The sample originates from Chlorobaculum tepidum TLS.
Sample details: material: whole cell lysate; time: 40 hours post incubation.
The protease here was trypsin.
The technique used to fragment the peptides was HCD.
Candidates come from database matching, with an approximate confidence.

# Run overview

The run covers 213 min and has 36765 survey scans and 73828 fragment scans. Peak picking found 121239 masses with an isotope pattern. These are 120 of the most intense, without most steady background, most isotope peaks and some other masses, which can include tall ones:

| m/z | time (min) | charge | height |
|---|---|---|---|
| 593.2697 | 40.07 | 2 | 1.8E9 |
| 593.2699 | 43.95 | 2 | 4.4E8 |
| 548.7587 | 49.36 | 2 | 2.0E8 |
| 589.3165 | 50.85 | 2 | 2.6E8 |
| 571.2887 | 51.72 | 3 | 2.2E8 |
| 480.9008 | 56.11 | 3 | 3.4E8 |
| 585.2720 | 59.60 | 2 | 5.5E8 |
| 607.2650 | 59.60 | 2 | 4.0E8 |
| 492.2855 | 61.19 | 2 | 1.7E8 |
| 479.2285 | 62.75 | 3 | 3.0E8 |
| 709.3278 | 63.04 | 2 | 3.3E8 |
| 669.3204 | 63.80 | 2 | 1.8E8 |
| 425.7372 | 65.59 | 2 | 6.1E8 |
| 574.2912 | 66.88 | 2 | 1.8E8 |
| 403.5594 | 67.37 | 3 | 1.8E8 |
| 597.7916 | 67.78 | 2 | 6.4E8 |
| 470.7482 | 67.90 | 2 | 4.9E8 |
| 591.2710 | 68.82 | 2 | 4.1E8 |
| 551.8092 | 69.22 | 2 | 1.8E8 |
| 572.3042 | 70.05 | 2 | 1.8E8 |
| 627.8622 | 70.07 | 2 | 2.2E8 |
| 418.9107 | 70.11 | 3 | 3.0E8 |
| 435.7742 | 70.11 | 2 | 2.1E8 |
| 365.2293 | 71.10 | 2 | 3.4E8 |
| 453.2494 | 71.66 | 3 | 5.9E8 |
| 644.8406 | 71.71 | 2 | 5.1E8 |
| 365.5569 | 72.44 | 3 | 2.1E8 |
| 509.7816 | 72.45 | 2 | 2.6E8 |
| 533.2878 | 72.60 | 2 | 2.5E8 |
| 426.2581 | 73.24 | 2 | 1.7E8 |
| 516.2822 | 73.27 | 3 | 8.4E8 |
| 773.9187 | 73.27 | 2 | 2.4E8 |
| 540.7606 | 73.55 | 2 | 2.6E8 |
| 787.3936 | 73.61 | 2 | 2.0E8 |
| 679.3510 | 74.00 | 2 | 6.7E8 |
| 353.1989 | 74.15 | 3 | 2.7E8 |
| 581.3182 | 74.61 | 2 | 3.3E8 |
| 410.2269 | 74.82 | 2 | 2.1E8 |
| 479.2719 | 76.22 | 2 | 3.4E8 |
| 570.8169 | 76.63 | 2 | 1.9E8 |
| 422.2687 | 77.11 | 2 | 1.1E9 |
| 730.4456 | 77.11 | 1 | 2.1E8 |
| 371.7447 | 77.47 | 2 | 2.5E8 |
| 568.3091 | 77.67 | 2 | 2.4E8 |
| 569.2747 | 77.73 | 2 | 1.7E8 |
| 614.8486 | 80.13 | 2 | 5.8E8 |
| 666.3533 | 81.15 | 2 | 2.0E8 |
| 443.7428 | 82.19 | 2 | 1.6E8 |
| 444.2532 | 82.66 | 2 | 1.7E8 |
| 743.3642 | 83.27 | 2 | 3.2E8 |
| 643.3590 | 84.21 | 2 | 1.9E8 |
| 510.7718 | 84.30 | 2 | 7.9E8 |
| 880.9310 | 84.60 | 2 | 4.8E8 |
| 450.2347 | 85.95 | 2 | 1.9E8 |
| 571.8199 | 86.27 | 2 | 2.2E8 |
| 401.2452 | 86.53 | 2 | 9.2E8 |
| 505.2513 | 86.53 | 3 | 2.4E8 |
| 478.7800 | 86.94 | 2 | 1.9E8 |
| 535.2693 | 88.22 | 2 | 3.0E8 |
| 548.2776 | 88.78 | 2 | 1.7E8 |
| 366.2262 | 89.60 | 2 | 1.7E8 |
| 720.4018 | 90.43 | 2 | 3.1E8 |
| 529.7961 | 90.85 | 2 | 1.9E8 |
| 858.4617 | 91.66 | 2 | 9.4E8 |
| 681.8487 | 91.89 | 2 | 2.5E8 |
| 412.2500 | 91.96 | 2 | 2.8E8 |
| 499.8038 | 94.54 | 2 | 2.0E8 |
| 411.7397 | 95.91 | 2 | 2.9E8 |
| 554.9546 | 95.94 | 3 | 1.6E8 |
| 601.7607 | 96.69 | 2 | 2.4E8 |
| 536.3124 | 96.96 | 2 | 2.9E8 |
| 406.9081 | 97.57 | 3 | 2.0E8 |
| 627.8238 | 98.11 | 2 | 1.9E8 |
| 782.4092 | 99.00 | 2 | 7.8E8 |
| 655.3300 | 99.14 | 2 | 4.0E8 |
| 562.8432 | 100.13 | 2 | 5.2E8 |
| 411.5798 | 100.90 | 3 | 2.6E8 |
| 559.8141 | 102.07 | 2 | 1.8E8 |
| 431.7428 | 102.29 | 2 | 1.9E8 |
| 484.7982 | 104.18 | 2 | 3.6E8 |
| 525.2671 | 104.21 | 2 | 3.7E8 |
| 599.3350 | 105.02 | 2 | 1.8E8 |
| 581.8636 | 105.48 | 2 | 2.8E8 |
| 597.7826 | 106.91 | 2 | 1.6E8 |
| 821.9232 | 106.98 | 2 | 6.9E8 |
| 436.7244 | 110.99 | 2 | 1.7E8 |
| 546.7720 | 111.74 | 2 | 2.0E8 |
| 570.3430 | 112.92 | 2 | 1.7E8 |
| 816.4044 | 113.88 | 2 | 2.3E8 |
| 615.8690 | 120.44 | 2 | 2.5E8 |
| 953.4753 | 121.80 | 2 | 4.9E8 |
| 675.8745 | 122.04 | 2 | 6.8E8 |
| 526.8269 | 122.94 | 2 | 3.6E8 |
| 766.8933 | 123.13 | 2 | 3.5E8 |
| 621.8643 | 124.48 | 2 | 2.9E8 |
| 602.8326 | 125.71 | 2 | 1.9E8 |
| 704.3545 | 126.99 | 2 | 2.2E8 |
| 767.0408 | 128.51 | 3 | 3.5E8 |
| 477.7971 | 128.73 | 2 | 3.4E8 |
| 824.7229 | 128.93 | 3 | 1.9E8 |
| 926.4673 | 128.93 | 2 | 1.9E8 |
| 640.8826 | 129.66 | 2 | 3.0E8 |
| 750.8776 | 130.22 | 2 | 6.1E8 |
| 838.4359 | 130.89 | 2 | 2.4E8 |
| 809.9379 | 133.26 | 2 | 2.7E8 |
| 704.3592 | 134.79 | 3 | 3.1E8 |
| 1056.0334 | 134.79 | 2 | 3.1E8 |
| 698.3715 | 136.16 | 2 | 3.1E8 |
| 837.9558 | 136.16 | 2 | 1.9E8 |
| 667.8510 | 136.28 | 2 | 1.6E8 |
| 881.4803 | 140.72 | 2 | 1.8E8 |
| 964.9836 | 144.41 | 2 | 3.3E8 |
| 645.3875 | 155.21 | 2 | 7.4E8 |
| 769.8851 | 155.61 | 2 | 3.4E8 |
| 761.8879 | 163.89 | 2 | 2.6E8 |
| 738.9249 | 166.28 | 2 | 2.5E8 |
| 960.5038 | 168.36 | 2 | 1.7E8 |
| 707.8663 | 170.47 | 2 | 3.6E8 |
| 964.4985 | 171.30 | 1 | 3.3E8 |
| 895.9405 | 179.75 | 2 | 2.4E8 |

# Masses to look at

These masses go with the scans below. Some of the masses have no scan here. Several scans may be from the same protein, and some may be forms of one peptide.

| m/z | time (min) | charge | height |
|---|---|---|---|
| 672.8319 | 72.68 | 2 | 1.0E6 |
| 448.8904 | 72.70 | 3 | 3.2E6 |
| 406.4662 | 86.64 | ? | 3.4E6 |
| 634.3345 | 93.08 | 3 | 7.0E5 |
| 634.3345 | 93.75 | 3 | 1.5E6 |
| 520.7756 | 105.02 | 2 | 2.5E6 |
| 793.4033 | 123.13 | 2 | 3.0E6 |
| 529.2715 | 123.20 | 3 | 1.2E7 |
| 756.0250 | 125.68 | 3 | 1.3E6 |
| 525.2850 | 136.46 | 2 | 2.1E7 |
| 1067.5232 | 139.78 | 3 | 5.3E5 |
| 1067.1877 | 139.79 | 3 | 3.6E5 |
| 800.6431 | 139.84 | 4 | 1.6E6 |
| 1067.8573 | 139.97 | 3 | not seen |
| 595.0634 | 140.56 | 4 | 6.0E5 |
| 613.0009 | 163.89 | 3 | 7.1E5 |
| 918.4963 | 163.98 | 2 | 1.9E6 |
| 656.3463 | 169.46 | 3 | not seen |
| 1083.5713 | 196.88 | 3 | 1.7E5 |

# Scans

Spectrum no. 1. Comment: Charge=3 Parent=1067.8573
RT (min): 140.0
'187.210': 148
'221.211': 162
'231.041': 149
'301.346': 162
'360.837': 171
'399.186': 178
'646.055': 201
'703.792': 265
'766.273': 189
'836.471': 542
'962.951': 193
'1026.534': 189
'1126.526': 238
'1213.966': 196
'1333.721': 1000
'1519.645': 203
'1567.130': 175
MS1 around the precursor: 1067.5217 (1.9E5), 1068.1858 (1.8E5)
Matched peaks:
* 836.471 = y7
* 1333.721 = y12
* 703.792 = b12++
* 1519.645 = b13
* 399.186 = int PTAE
Proposed sequence: FADQVYHM(+15.99)PEDGLYAIPTAEVPVTNLHR with an M+2 precursor - possible

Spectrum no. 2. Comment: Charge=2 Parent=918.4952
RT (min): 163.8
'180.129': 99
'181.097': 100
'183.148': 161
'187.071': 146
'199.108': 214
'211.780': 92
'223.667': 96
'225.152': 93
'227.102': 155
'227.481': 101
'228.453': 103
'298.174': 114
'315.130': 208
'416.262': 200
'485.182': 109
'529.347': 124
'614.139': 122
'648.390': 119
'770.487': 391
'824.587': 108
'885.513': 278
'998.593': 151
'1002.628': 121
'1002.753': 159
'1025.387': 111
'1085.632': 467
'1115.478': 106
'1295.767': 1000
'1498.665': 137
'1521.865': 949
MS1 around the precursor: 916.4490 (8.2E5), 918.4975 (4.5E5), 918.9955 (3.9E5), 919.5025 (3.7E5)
Matched peaks:
* 416.262 = y3
* 529.347 = y4
* 770.487 = y6
* 885.513 = y7
* 998.593 = y8
* 1085.632 = y9
* 1295.767 = y11
* 648.390 = y11++
* 1521.865 = y13
* 187.071 = b2
* 315.130 = b3
* 199.108 = int PE-CO
* 227.102 = int PE
* 298.174 = int PLS
Proposed sequence: DAQPEPLSLDQLLLQR - confident

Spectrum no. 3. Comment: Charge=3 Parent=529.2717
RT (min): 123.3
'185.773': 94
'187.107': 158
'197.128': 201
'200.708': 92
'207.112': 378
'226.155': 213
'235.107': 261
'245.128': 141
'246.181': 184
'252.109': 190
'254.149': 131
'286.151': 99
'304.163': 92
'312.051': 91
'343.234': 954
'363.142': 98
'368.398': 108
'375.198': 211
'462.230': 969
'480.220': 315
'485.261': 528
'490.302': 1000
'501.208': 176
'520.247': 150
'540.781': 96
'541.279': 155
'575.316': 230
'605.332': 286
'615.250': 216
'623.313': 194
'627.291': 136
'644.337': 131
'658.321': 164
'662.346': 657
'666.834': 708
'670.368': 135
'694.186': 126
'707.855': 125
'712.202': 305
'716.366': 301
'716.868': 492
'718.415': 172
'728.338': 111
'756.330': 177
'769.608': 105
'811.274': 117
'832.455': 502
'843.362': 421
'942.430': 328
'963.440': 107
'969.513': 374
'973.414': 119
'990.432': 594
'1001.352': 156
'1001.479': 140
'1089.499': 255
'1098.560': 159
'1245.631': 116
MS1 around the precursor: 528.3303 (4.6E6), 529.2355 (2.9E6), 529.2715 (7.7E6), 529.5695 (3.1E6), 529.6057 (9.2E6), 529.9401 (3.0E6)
Matched peaks:
* 246.181 = y2
* 343.234 = y3
* 490.302 = y4
* 605.332 = y5
* 718.415 = y6
* 832.455 = y7
* 969.513 = y8
* 485.261 = y8++
* 1098.560 = y9
* 1245.631 = y10
* 623.313 = y10++
* 666.834 = y11++
* 716.366 = y12++
* 254.149 = b3
* 540.781 = y9-H2O++
* 658.321 = y11-NH3++
* 707.855 = y12-NH3++
* 226.155 = a3
* 187.107 = int VS
* 197.128 = int PV
* 207.112 = int SF-CO
* 235.107 = int SF
* 245.128 = int FP
* 252.109 = int HN
* 480.220 = int HNLD
* 501.208 = int SFEH
* 716.868 = y12++ M+1
Proposed sequence: GPVSFEHNLDFPVK - confident

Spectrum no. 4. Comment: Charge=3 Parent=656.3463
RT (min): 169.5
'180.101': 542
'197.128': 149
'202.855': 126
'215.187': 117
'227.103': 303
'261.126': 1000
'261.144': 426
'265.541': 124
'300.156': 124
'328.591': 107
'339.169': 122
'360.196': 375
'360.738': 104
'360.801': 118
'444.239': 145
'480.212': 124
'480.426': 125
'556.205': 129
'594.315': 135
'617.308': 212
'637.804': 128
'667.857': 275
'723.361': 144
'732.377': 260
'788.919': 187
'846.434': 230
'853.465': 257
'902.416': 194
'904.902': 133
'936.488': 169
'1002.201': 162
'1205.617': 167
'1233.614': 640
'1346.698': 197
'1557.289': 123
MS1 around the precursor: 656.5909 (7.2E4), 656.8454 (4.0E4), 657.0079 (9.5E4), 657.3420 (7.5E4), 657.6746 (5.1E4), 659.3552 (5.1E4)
Matched peaks:
* 261.144 = y2
* 853.465 = y15++
* 261.126 = b2
* 360.196 = b3
* 732.377 = b13++
* 197.128 = b2-CH4SO
Proposed sequence: LM(+15.99)VPEALKPYTGFEIIE with an M+1 precursor - likely

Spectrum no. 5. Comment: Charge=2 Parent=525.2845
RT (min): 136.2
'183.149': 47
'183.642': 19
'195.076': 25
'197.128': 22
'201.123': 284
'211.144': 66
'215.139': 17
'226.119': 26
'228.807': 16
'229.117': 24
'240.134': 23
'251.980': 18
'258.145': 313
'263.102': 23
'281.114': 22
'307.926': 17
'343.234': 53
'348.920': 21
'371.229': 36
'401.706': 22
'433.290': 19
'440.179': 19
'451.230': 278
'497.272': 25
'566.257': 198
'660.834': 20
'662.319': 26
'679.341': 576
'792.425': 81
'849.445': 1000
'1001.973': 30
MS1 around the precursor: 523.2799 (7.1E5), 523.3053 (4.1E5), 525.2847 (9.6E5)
Matched peaks:
* 451.230 = y3
* 566.257 = y4
* 679.341 = y5
* 792.425 = y6
* 849.445 = y7
* 201.123 = b2
* 258.145 = b3
* 371.229 = b4
* 662.319 = y5-NH3
* 240.134 = b3-H2O
* 343.234 = a4
* 229.117 = int LD
* 263.102 = int DF
Proposed sequence: SLGILDFER - confident

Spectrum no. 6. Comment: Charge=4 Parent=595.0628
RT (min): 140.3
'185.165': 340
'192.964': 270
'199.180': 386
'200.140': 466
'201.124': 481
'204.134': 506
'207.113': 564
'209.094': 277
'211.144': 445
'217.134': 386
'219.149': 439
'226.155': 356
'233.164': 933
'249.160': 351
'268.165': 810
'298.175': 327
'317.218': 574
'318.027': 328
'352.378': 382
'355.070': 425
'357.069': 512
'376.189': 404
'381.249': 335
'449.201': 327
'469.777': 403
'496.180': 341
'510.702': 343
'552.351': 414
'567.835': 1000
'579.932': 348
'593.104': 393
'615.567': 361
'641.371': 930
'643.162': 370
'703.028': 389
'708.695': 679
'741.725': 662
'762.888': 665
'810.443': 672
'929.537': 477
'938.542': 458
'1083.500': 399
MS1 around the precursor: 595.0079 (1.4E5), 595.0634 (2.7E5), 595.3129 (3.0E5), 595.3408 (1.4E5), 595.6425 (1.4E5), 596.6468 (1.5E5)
Matched peaks:
* 204.134 = y2
* 317.218 = y3
* 810.443 = y7
* 938.542 = y8
* 469.777 = y8++
* 567.835 = y10++
* 641.371 = y11++
* 708.695 = y18+++
* 741.725 = y19+++
* 226.155 = a3
* 376.189 = int LDF
Proposed sequence: GPVSFEHNLDFPVKNHLELGK - probable

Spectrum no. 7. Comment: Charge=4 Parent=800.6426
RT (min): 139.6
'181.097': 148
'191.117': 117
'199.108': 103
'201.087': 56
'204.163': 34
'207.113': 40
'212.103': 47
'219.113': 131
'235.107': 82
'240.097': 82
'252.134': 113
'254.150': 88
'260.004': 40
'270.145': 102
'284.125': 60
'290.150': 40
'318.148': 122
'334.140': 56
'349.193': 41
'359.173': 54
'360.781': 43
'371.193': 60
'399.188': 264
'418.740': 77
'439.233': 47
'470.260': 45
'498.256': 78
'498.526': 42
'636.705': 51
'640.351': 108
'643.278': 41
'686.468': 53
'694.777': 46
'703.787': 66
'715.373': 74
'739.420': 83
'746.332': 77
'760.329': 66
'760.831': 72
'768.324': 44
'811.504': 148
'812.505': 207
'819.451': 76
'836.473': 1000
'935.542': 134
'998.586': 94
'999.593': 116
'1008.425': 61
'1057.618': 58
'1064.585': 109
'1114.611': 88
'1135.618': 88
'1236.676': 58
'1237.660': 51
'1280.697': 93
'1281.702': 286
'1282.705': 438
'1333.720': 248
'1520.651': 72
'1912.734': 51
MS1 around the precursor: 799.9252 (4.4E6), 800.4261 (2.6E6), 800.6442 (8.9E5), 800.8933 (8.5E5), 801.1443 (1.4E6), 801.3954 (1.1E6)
Matched peaks:
* 640.351 = y5
* 739.420 = y6
* 836.473 = y7
* 418.740 = y7++
* 935.542 = y8
* 1064.585 = y9
* 1135.618 = y10
* 1236.676 = y11
* 1333.720 = y12
* 219.113 = b2
* 334.140 = b3
* 1008.425 = b8
* 703.787 = b12++
* 760.329 = b13++
* 819.451 = y7-NH3
* 694.777 = b12-H2O++
* 191.117 = a2
* 252.134 = int PTA-H2O
* 270.145 = int PTA
* 399.188 = int PTAE
* 498.256 = int PTAEV
* 760.831 = b13++ M+1
Proposed sequence: FADQVYHM(+15.99)PEDGLYAIPTAEVPVTNLHR - probable

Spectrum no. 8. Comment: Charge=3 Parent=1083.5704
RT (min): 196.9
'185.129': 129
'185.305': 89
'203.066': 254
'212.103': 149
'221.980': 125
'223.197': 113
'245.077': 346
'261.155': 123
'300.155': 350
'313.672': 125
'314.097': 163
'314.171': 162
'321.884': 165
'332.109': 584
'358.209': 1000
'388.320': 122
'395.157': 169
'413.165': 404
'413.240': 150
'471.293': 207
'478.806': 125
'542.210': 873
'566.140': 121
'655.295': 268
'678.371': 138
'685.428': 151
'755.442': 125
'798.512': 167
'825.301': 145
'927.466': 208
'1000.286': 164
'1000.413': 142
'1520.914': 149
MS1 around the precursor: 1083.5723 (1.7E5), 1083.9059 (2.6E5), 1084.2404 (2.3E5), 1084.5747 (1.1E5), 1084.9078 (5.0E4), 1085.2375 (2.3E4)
Matched peaks:
* 261.155 = y2
* 358.209 = y3
* 471.293 = y4
* 685.428 = y6
* 798.512 = y7
* 413.165 = b4
* 542.210 = b5
* 655.295 = b6
* 395.157 = b4-H2O
* 185.129 = int IA
* 203.066 = int SD
* 212.103 = int PN
* 245.077 = int DE
* 300.155 = int IAD
* 314.097 = int SDE-H2O
* 314.171 = int EIA
* 332.109 = int SDE
* 413.240 = int IADL
Proposed sequence: (-17.03)-QVSDEIADLDLALSALEAEIEELLLTLPNK - probable

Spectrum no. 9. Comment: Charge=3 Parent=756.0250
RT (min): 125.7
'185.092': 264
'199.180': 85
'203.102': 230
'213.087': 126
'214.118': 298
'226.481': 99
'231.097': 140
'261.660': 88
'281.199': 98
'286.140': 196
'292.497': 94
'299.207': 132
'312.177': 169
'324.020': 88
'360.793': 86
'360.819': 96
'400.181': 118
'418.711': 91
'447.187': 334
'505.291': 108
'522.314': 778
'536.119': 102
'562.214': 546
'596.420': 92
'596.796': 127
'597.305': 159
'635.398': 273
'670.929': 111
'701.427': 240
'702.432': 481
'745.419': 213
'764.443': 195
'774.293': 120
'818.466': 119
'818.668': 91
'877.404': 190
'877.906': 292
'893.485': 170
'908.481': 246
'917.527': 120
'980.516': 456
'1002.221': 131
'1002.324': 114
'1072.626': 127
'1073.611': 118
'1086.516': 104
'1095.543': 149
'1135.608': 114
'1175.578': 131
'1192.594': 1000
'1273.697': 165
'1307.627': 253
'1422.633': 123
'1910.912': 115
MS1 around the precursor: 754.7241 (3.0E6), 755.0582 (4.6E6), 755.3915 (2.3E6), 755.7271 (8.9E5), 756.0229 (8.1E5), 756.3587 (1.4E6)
Matched peaks:
* 312.177 = y2
* 522.314 = y4
* 261.660 = y4++
* 635.398 = y5
* 764.443 = y6
* 893.485 = y7
* 980.516 = y8
* 1095.543 = y9
* 1192.594 = y10
* 596.796 = y10++
* 1307.627 = y11
* 877.404 = y15++
* 214.118 = b3
* 505.291 = y4-NH3
* 1175.578 = y10-NH3
* 185.092 = int PS
* 213.087 = int DP
* 286.140 = int GID
* 447.187 = int PSFD
* 562.214 = int PSFDD
* 877.906 = y15++ M+1
Proposed sequence: GVGIDAPSFDDPDSEELPIHR - confident

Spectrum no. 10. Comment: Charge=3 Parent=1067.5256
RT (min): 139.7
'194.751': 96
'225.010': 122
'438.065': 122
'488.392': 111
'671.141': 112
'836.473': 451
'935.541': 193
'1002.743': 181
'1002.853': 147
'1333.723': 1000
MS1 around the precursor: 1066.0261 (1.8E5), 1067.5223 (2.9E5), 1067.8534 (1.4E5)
Matched peaks:
* 836.473 = y7
* 935.541 = y8
* 1333.723 = y12
Proposed sequence: FADQVYHM(+15.99)PEDGLYAIPTAEVPVTNLHR with an M+1 precursor - possible

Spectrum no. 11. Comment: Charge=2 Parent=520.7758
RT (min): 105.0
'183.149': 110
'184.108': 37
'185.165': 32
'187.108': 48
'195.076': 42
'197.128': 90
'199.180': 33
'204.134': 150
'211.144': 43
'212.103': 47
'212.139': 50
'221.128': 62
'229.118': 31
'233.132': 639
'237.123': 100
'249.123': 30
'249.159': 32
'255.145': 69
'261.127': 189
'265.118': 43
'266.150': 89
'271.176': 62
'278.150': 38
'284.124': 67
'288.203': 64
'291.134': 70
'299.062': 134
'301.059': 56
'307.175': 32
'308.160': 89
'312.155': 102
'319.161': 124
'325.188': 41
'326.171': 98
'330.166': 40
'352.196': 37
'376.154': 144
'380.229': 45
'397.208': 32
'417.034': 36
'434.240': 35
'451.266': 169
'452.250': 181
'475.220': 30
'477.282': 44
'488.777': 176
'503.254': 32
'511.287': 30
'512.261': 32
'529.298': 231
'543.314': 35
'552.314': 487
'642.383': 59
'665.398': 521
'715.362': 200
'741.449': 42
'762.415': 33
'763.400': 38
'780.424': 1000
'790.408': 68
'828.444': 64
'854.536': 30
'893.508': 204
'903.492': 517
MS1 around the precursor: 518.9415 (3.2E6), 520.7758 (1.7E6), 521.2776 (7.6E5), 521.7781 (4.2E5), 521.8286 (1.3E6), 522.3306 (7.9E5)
Matched peaks:
* 288.203 = y2
* 451.266 = y3
* 552.314 = y4
* 665.398 = y5
* 780.424 = y6
* 893.508 = y7
* 261.127 = b2
* 376.154 = b3
* 271.176 = y2-NH3
* 434.240 = y3-NH3
* 762.415 = y6-H2O
* 763.400 = y6-NH3
* 197.128 = b2-CH4SO
* 312.155 = b3-CH4SO
* 233.132 = a2
* 488.777 = parent-CH4SO++
* 512.261 = parent-NH3++
* 229.118 = int LD
* 237.123 = int TY-CO
* 265.118 = int TY
* 330.166 = int DIT
Proposed sequence: M(+15.99)LDITYIR - confident
Another precursor seems to contribute: SVIVVGPELK, charge 2, m/z 520.82; its peaks: b2 187.108, y5 543.314, y6 642.383, y7 741.449, y8 854.536

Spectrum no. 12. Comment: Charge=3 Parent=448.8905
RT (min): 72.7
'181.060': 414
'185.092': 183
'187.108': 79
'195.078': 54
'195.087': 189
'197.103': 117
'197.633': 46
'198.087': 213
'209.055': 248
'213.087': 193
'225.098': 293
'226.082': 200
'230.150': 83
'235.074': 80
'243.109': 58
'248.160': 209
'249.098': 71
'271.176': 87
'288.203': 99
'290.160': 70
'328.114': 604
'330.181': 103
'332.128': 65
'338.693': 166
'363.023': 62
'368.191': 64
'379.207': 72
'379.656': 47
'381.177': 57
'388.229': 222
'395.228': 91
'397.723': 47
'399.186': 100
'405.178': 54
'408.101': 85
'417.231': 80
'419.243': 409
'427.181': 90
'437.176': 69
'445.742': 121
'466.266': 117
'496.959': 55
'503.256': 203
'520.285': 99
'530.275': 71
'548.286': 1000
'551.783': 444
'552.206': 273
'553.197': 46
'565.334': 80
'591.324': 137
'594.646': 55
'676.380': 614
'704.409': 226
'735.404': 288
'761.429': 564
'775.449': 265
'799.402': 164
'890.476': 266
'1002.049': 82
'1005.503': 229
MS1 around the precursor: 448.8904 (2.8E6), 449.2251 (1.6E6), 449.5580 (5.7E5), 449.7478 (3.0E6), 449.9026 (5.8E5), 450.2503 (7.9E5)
Matched peaks:
* 288.203 = y2
* 419.243 = y3
* 548.286 = y4
* 676.380 = y5
* 338.693 = y5++
* 775.449 = y6
* 388.229 = y6++
* 890.476 = y7
* 445.742 = y7++
* 1005.503 = y8
* 503.256 = y8++
* 551.783 = y9++
* 368.191 = y9+++
* 243.109 = b2
* 271.176 = y2-NH3
* 530.275 = y4-H2O
* 330.181 = y5-NH3++
* 225.098 = b2-H2O
* 226.082 = b2-NH3
* 437.176 = b4-H2O
* 552.206 = b5-H2O
* 185.092 = int PD-CO
* 213.087 = int PD
* 328.114 = int PDD
* 427.181 = int PDDV
Proposed sequence: QNPDDVKEMLR - confident
Another precursor seems to contribute: HGLAPTFR, charge 2, m/z 449.75; its peaks: b2 195.087, b4 379.207, y4 520.285, y5 591.324, y6 704.409, y7 761.429

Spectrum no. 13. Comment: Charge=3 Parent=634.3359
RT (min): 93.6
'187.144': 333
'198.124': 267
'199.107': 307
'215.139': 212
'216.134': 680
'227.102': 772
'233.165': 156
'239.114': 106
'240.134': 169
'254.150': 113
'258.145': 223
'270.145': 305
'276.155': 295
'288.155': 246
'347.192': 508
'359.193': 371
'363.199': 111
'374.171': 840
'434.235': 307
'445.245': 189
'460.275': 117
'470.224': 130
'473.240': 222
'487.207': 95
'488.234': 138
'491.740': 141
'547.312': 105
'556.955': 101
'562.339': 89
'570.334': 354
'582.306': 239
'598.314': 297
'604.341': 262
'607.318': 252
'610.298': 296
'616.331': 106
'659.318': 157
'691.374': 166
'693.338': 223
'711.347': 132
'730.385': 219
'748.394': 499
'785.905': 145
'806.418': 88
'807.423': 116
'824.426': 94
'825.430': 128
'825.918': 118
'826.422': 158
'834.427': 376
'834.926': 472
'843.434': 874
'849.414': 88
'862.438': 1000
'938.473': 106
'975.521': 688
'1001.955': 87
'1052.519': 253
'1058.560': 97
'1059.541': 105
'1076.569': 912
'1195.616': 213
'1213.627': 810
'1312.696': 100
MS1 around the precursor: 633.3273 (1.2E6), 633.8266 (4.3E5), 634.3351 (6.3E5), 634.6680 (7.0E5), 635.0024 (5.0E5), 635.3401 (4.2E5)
Matched peaks:
* 363.199 = y3
* 434.235 = y4
* 604.341 = y6
* 691.374 = y7
* 748.394 = y8
* 862.438 = y9
* 975.521 = y10
* 1076.569 = y11
* 1213.627 = y12
* 607.318 = y12++
* 1312.696 = y13
* 730.385 = y14++
* 843.434 = y16++
* 216.134 = b2
* 825.430 = b7
* 1058.560 = y11-H2O
* 1059.541 = y11-NH3
* 1195.616 = y12-H2O
* 598.314 = y12-H2O++
* 785.905 = y15-H2O++
* 834.427 = y16-H2O++
* 834.926 = y16-NH3++
* 198.124 = b2-H2O
* 199.107 = b2-NH3
* 187.144 = int TL-CO
* 215.139 = int TL
* 227.102 = int PE
* 239.114 = int HT
* 240.134 = int SGL-H2O
* 258.145 = int SGL
* 374.171 = int PEF
* 473.240 = int PEFV
* 610.298 = int PEFVH
* 711.347 = int PEFVHT
Proposed sequence: SKPEFVHTLNGSGLATSR - confident

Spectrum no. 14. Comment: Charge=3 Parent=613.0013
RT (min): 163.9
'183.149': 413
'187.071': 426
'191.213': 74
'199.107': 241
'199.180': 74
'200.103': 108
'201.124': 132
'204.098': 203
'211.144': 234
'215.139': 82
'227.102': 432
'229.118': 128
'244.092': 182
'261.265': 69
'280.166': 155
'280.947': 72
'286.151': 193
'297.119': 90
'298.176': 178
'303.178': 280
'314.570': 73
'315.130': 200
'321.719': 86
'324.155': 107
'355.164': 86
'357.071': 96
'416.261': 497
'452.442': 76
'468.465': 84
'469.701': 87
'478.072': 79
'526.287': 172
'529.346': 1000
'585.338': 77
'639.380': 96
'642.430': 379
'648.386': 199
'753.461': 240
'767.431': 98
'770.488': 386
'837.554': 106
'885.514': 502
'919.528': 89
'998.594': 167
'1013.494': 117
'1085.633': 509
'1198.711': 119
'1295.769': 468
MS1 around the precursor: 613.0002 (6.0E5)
Matched peaks:
* 303.178 = y2
* 416.261 = y3
* 529.346 = y4
* 642.430 = y5
* 321.719 = y5++
* 770.488 = y6
* 885.514 = y7
* 998.594 = y8
* 1085.633 = y9
* 1198.711 = y10
* 1295.769 = y11
* 648.386 = y11++
* 187.071 = b2
* 315.130 = b3
* 286.151 = y2-NH3
* 753.461 = y6-NH3
* 639.380 = y11-H2O++
* 297.119 = b3-H2O
* 183.149 = int PL-CO
* 199.107 = int PE-CO
* 200.103 = int AQ
* 201.124 = int LS
* 211.144 = int PL
* 227.102 = int PE
* 229.118 = int LD
* 244.092 = int DQ
* 280.166 = int PLS-H2O
* 298.176 = int PLS
* 324.155 = int PEP
* 526.287 = int PLSLD
Proposed sequence: DAQPEPLSLDQLLLQR with an M+1 precursor - confident

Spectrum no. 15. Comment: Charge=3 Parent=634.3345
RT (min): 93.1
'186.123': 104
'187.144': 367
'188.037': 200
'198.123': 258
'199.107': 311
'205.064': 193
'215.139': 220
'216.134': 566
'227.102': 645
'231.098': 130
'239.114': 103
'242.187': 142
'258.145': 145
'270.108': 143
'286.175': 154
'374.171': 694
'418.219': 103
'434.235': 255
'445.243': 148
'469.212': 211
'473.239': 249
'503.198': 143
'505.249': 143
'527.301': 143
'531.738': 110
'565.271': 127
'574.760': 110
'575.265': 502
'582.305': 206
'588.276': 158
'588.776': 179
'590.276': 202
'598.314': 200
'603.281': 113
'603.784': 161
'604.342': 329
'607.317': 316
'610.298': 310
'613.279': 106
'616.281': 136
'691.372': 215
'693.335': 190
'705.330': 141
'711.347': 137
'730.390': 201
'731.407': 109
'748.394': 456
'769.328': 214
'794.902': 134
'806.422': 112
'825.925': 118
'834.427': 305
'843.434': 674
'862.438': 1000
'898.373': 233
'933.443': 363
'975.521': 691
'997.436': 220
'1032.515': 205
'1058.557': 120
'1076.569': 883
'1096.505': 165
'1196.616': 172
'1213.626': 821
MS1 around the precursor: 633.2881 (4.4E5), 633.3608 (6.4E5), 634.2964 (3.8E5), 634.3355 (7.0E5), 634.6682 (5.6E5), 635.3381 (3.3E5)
The same precursor as scan 13. Shared peaks include that scan's y8, y9, y10, y11, y12, y12++, y14++ and y16++.
Matched peaks:
* 434.235 = y4
* 604.342 = y6
* 691.372 = y7
* 748.394 = y8
* 862.438 = y9
* 975.521 = y10
* 1076.569 = y11
* 1213.626 = y12
* 607.317 = y12++
* 730.390 = y14++
* 794.902 = y15++
* 843.434 = y16++
* 216.134 = b2
* 1058.557 = y11-H2O
* 598.314 = y12-H2O++
* 834.427 = y16-H2O++
* 198.123 = b2-H2O
* 199.107 = b2-NH3
* 187.144 = int TL-CO
* 215.139 = int TL
* 227.102 = int PE
* 239.114 = int HT
* 258.145 = int SGL
* 286.175 = int LAT
* 374.171 = int PEF
* 473.239 = int PEFV
* 610.298 = int PEFVH
* 711.347 = int PEFVHT
Proposed sequence: SKPEFVHTLNGSGLATSR - confident

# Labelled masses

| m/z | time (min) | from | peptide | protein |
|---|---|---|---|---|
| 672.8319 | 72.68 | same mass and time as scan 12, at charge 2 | QNPDDVKEMLR | serS |
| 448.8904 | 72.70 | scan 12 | QNPDDVKEMLR | serS |
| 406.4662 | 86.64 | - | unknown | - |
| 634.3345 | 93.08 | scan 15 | SKPEFVHTLNGSGLATSR | serS |
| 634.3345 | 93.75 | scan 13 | SKPEFVHTLNGSGLATSR | serS |
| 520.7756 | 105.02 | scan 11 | M(+15.99)LDITYIR | serS |
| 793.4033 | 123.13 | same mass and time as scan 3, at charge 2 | GPVSFEHNLDFPVK | serS |
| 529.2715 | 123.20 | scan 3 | GPVSFEHNLDFPVK | serS |
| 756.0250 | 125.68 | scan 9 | GVGIDAPSFDDPDSEELPIHR | Cyclase family protein (Q8KA98) |
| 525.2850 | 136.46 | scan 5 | SLGILDFER | serS |
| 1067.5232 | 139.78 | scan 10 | FADQVYHM(+15.99)PEDGLYAIPTAEVPVTNLHR with an M+1 precursor (uncertain) | serS, if the peptide is right |
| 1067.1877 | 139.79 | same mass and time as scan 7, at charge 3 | FADQVYHM(+15.99)PEDGLYAIPTAEVPVTNLHR | serS |
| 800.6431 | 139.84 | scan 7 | FADQVYHM(+15.99)PEDGLYAIPTAEVPVTNLHR | serS |
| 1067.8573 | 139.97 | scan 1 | FADQVYHM(+15.99)PEDGLYAIPTAEVPVTNLHR with an M+2 precursor (uncertain) | serS, if the peptide is right |
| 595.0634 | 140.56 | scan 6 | GPVSFEHNLDFPVKNHLELGK | serS |
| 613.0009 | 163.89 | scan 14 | DAQPEPLSLDQLLLQR with an M+1 precursor | Cyclase family protein (Q8KA98) |
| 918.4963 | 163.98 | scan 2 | DAQPEPLSLDQLLLQR | Cyclase family protein (Q8KA98) |
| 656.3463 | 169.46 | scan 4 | LM(+15.99)VPEALKPYTGFEIIE with an M+1 precursor (uncertain) | serS, if the peptide is right |
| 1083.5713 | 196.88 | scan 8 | (-17.03)-QVSDEIADLDLALSALEAEIEELLLTLPNK | serS |

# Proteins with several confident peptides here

- Scans 2, 9 and 14: 2 peptides of Cyclase family protein (CT2269, Q8KA98). These scans cover residues 83-98 and 144-164 of its 220 residues.
- Scans 3, 5, 6, 7, 8, 11, 12, 13 and 15: 8 peptides of Serine--tRNA ligase (serS, Q8KES6). These scans cover residues 1-19, 81-110, 129-158, 218-245 and 378-395 of its 427 residues. Scans 1, 4 and 10 may belong here too.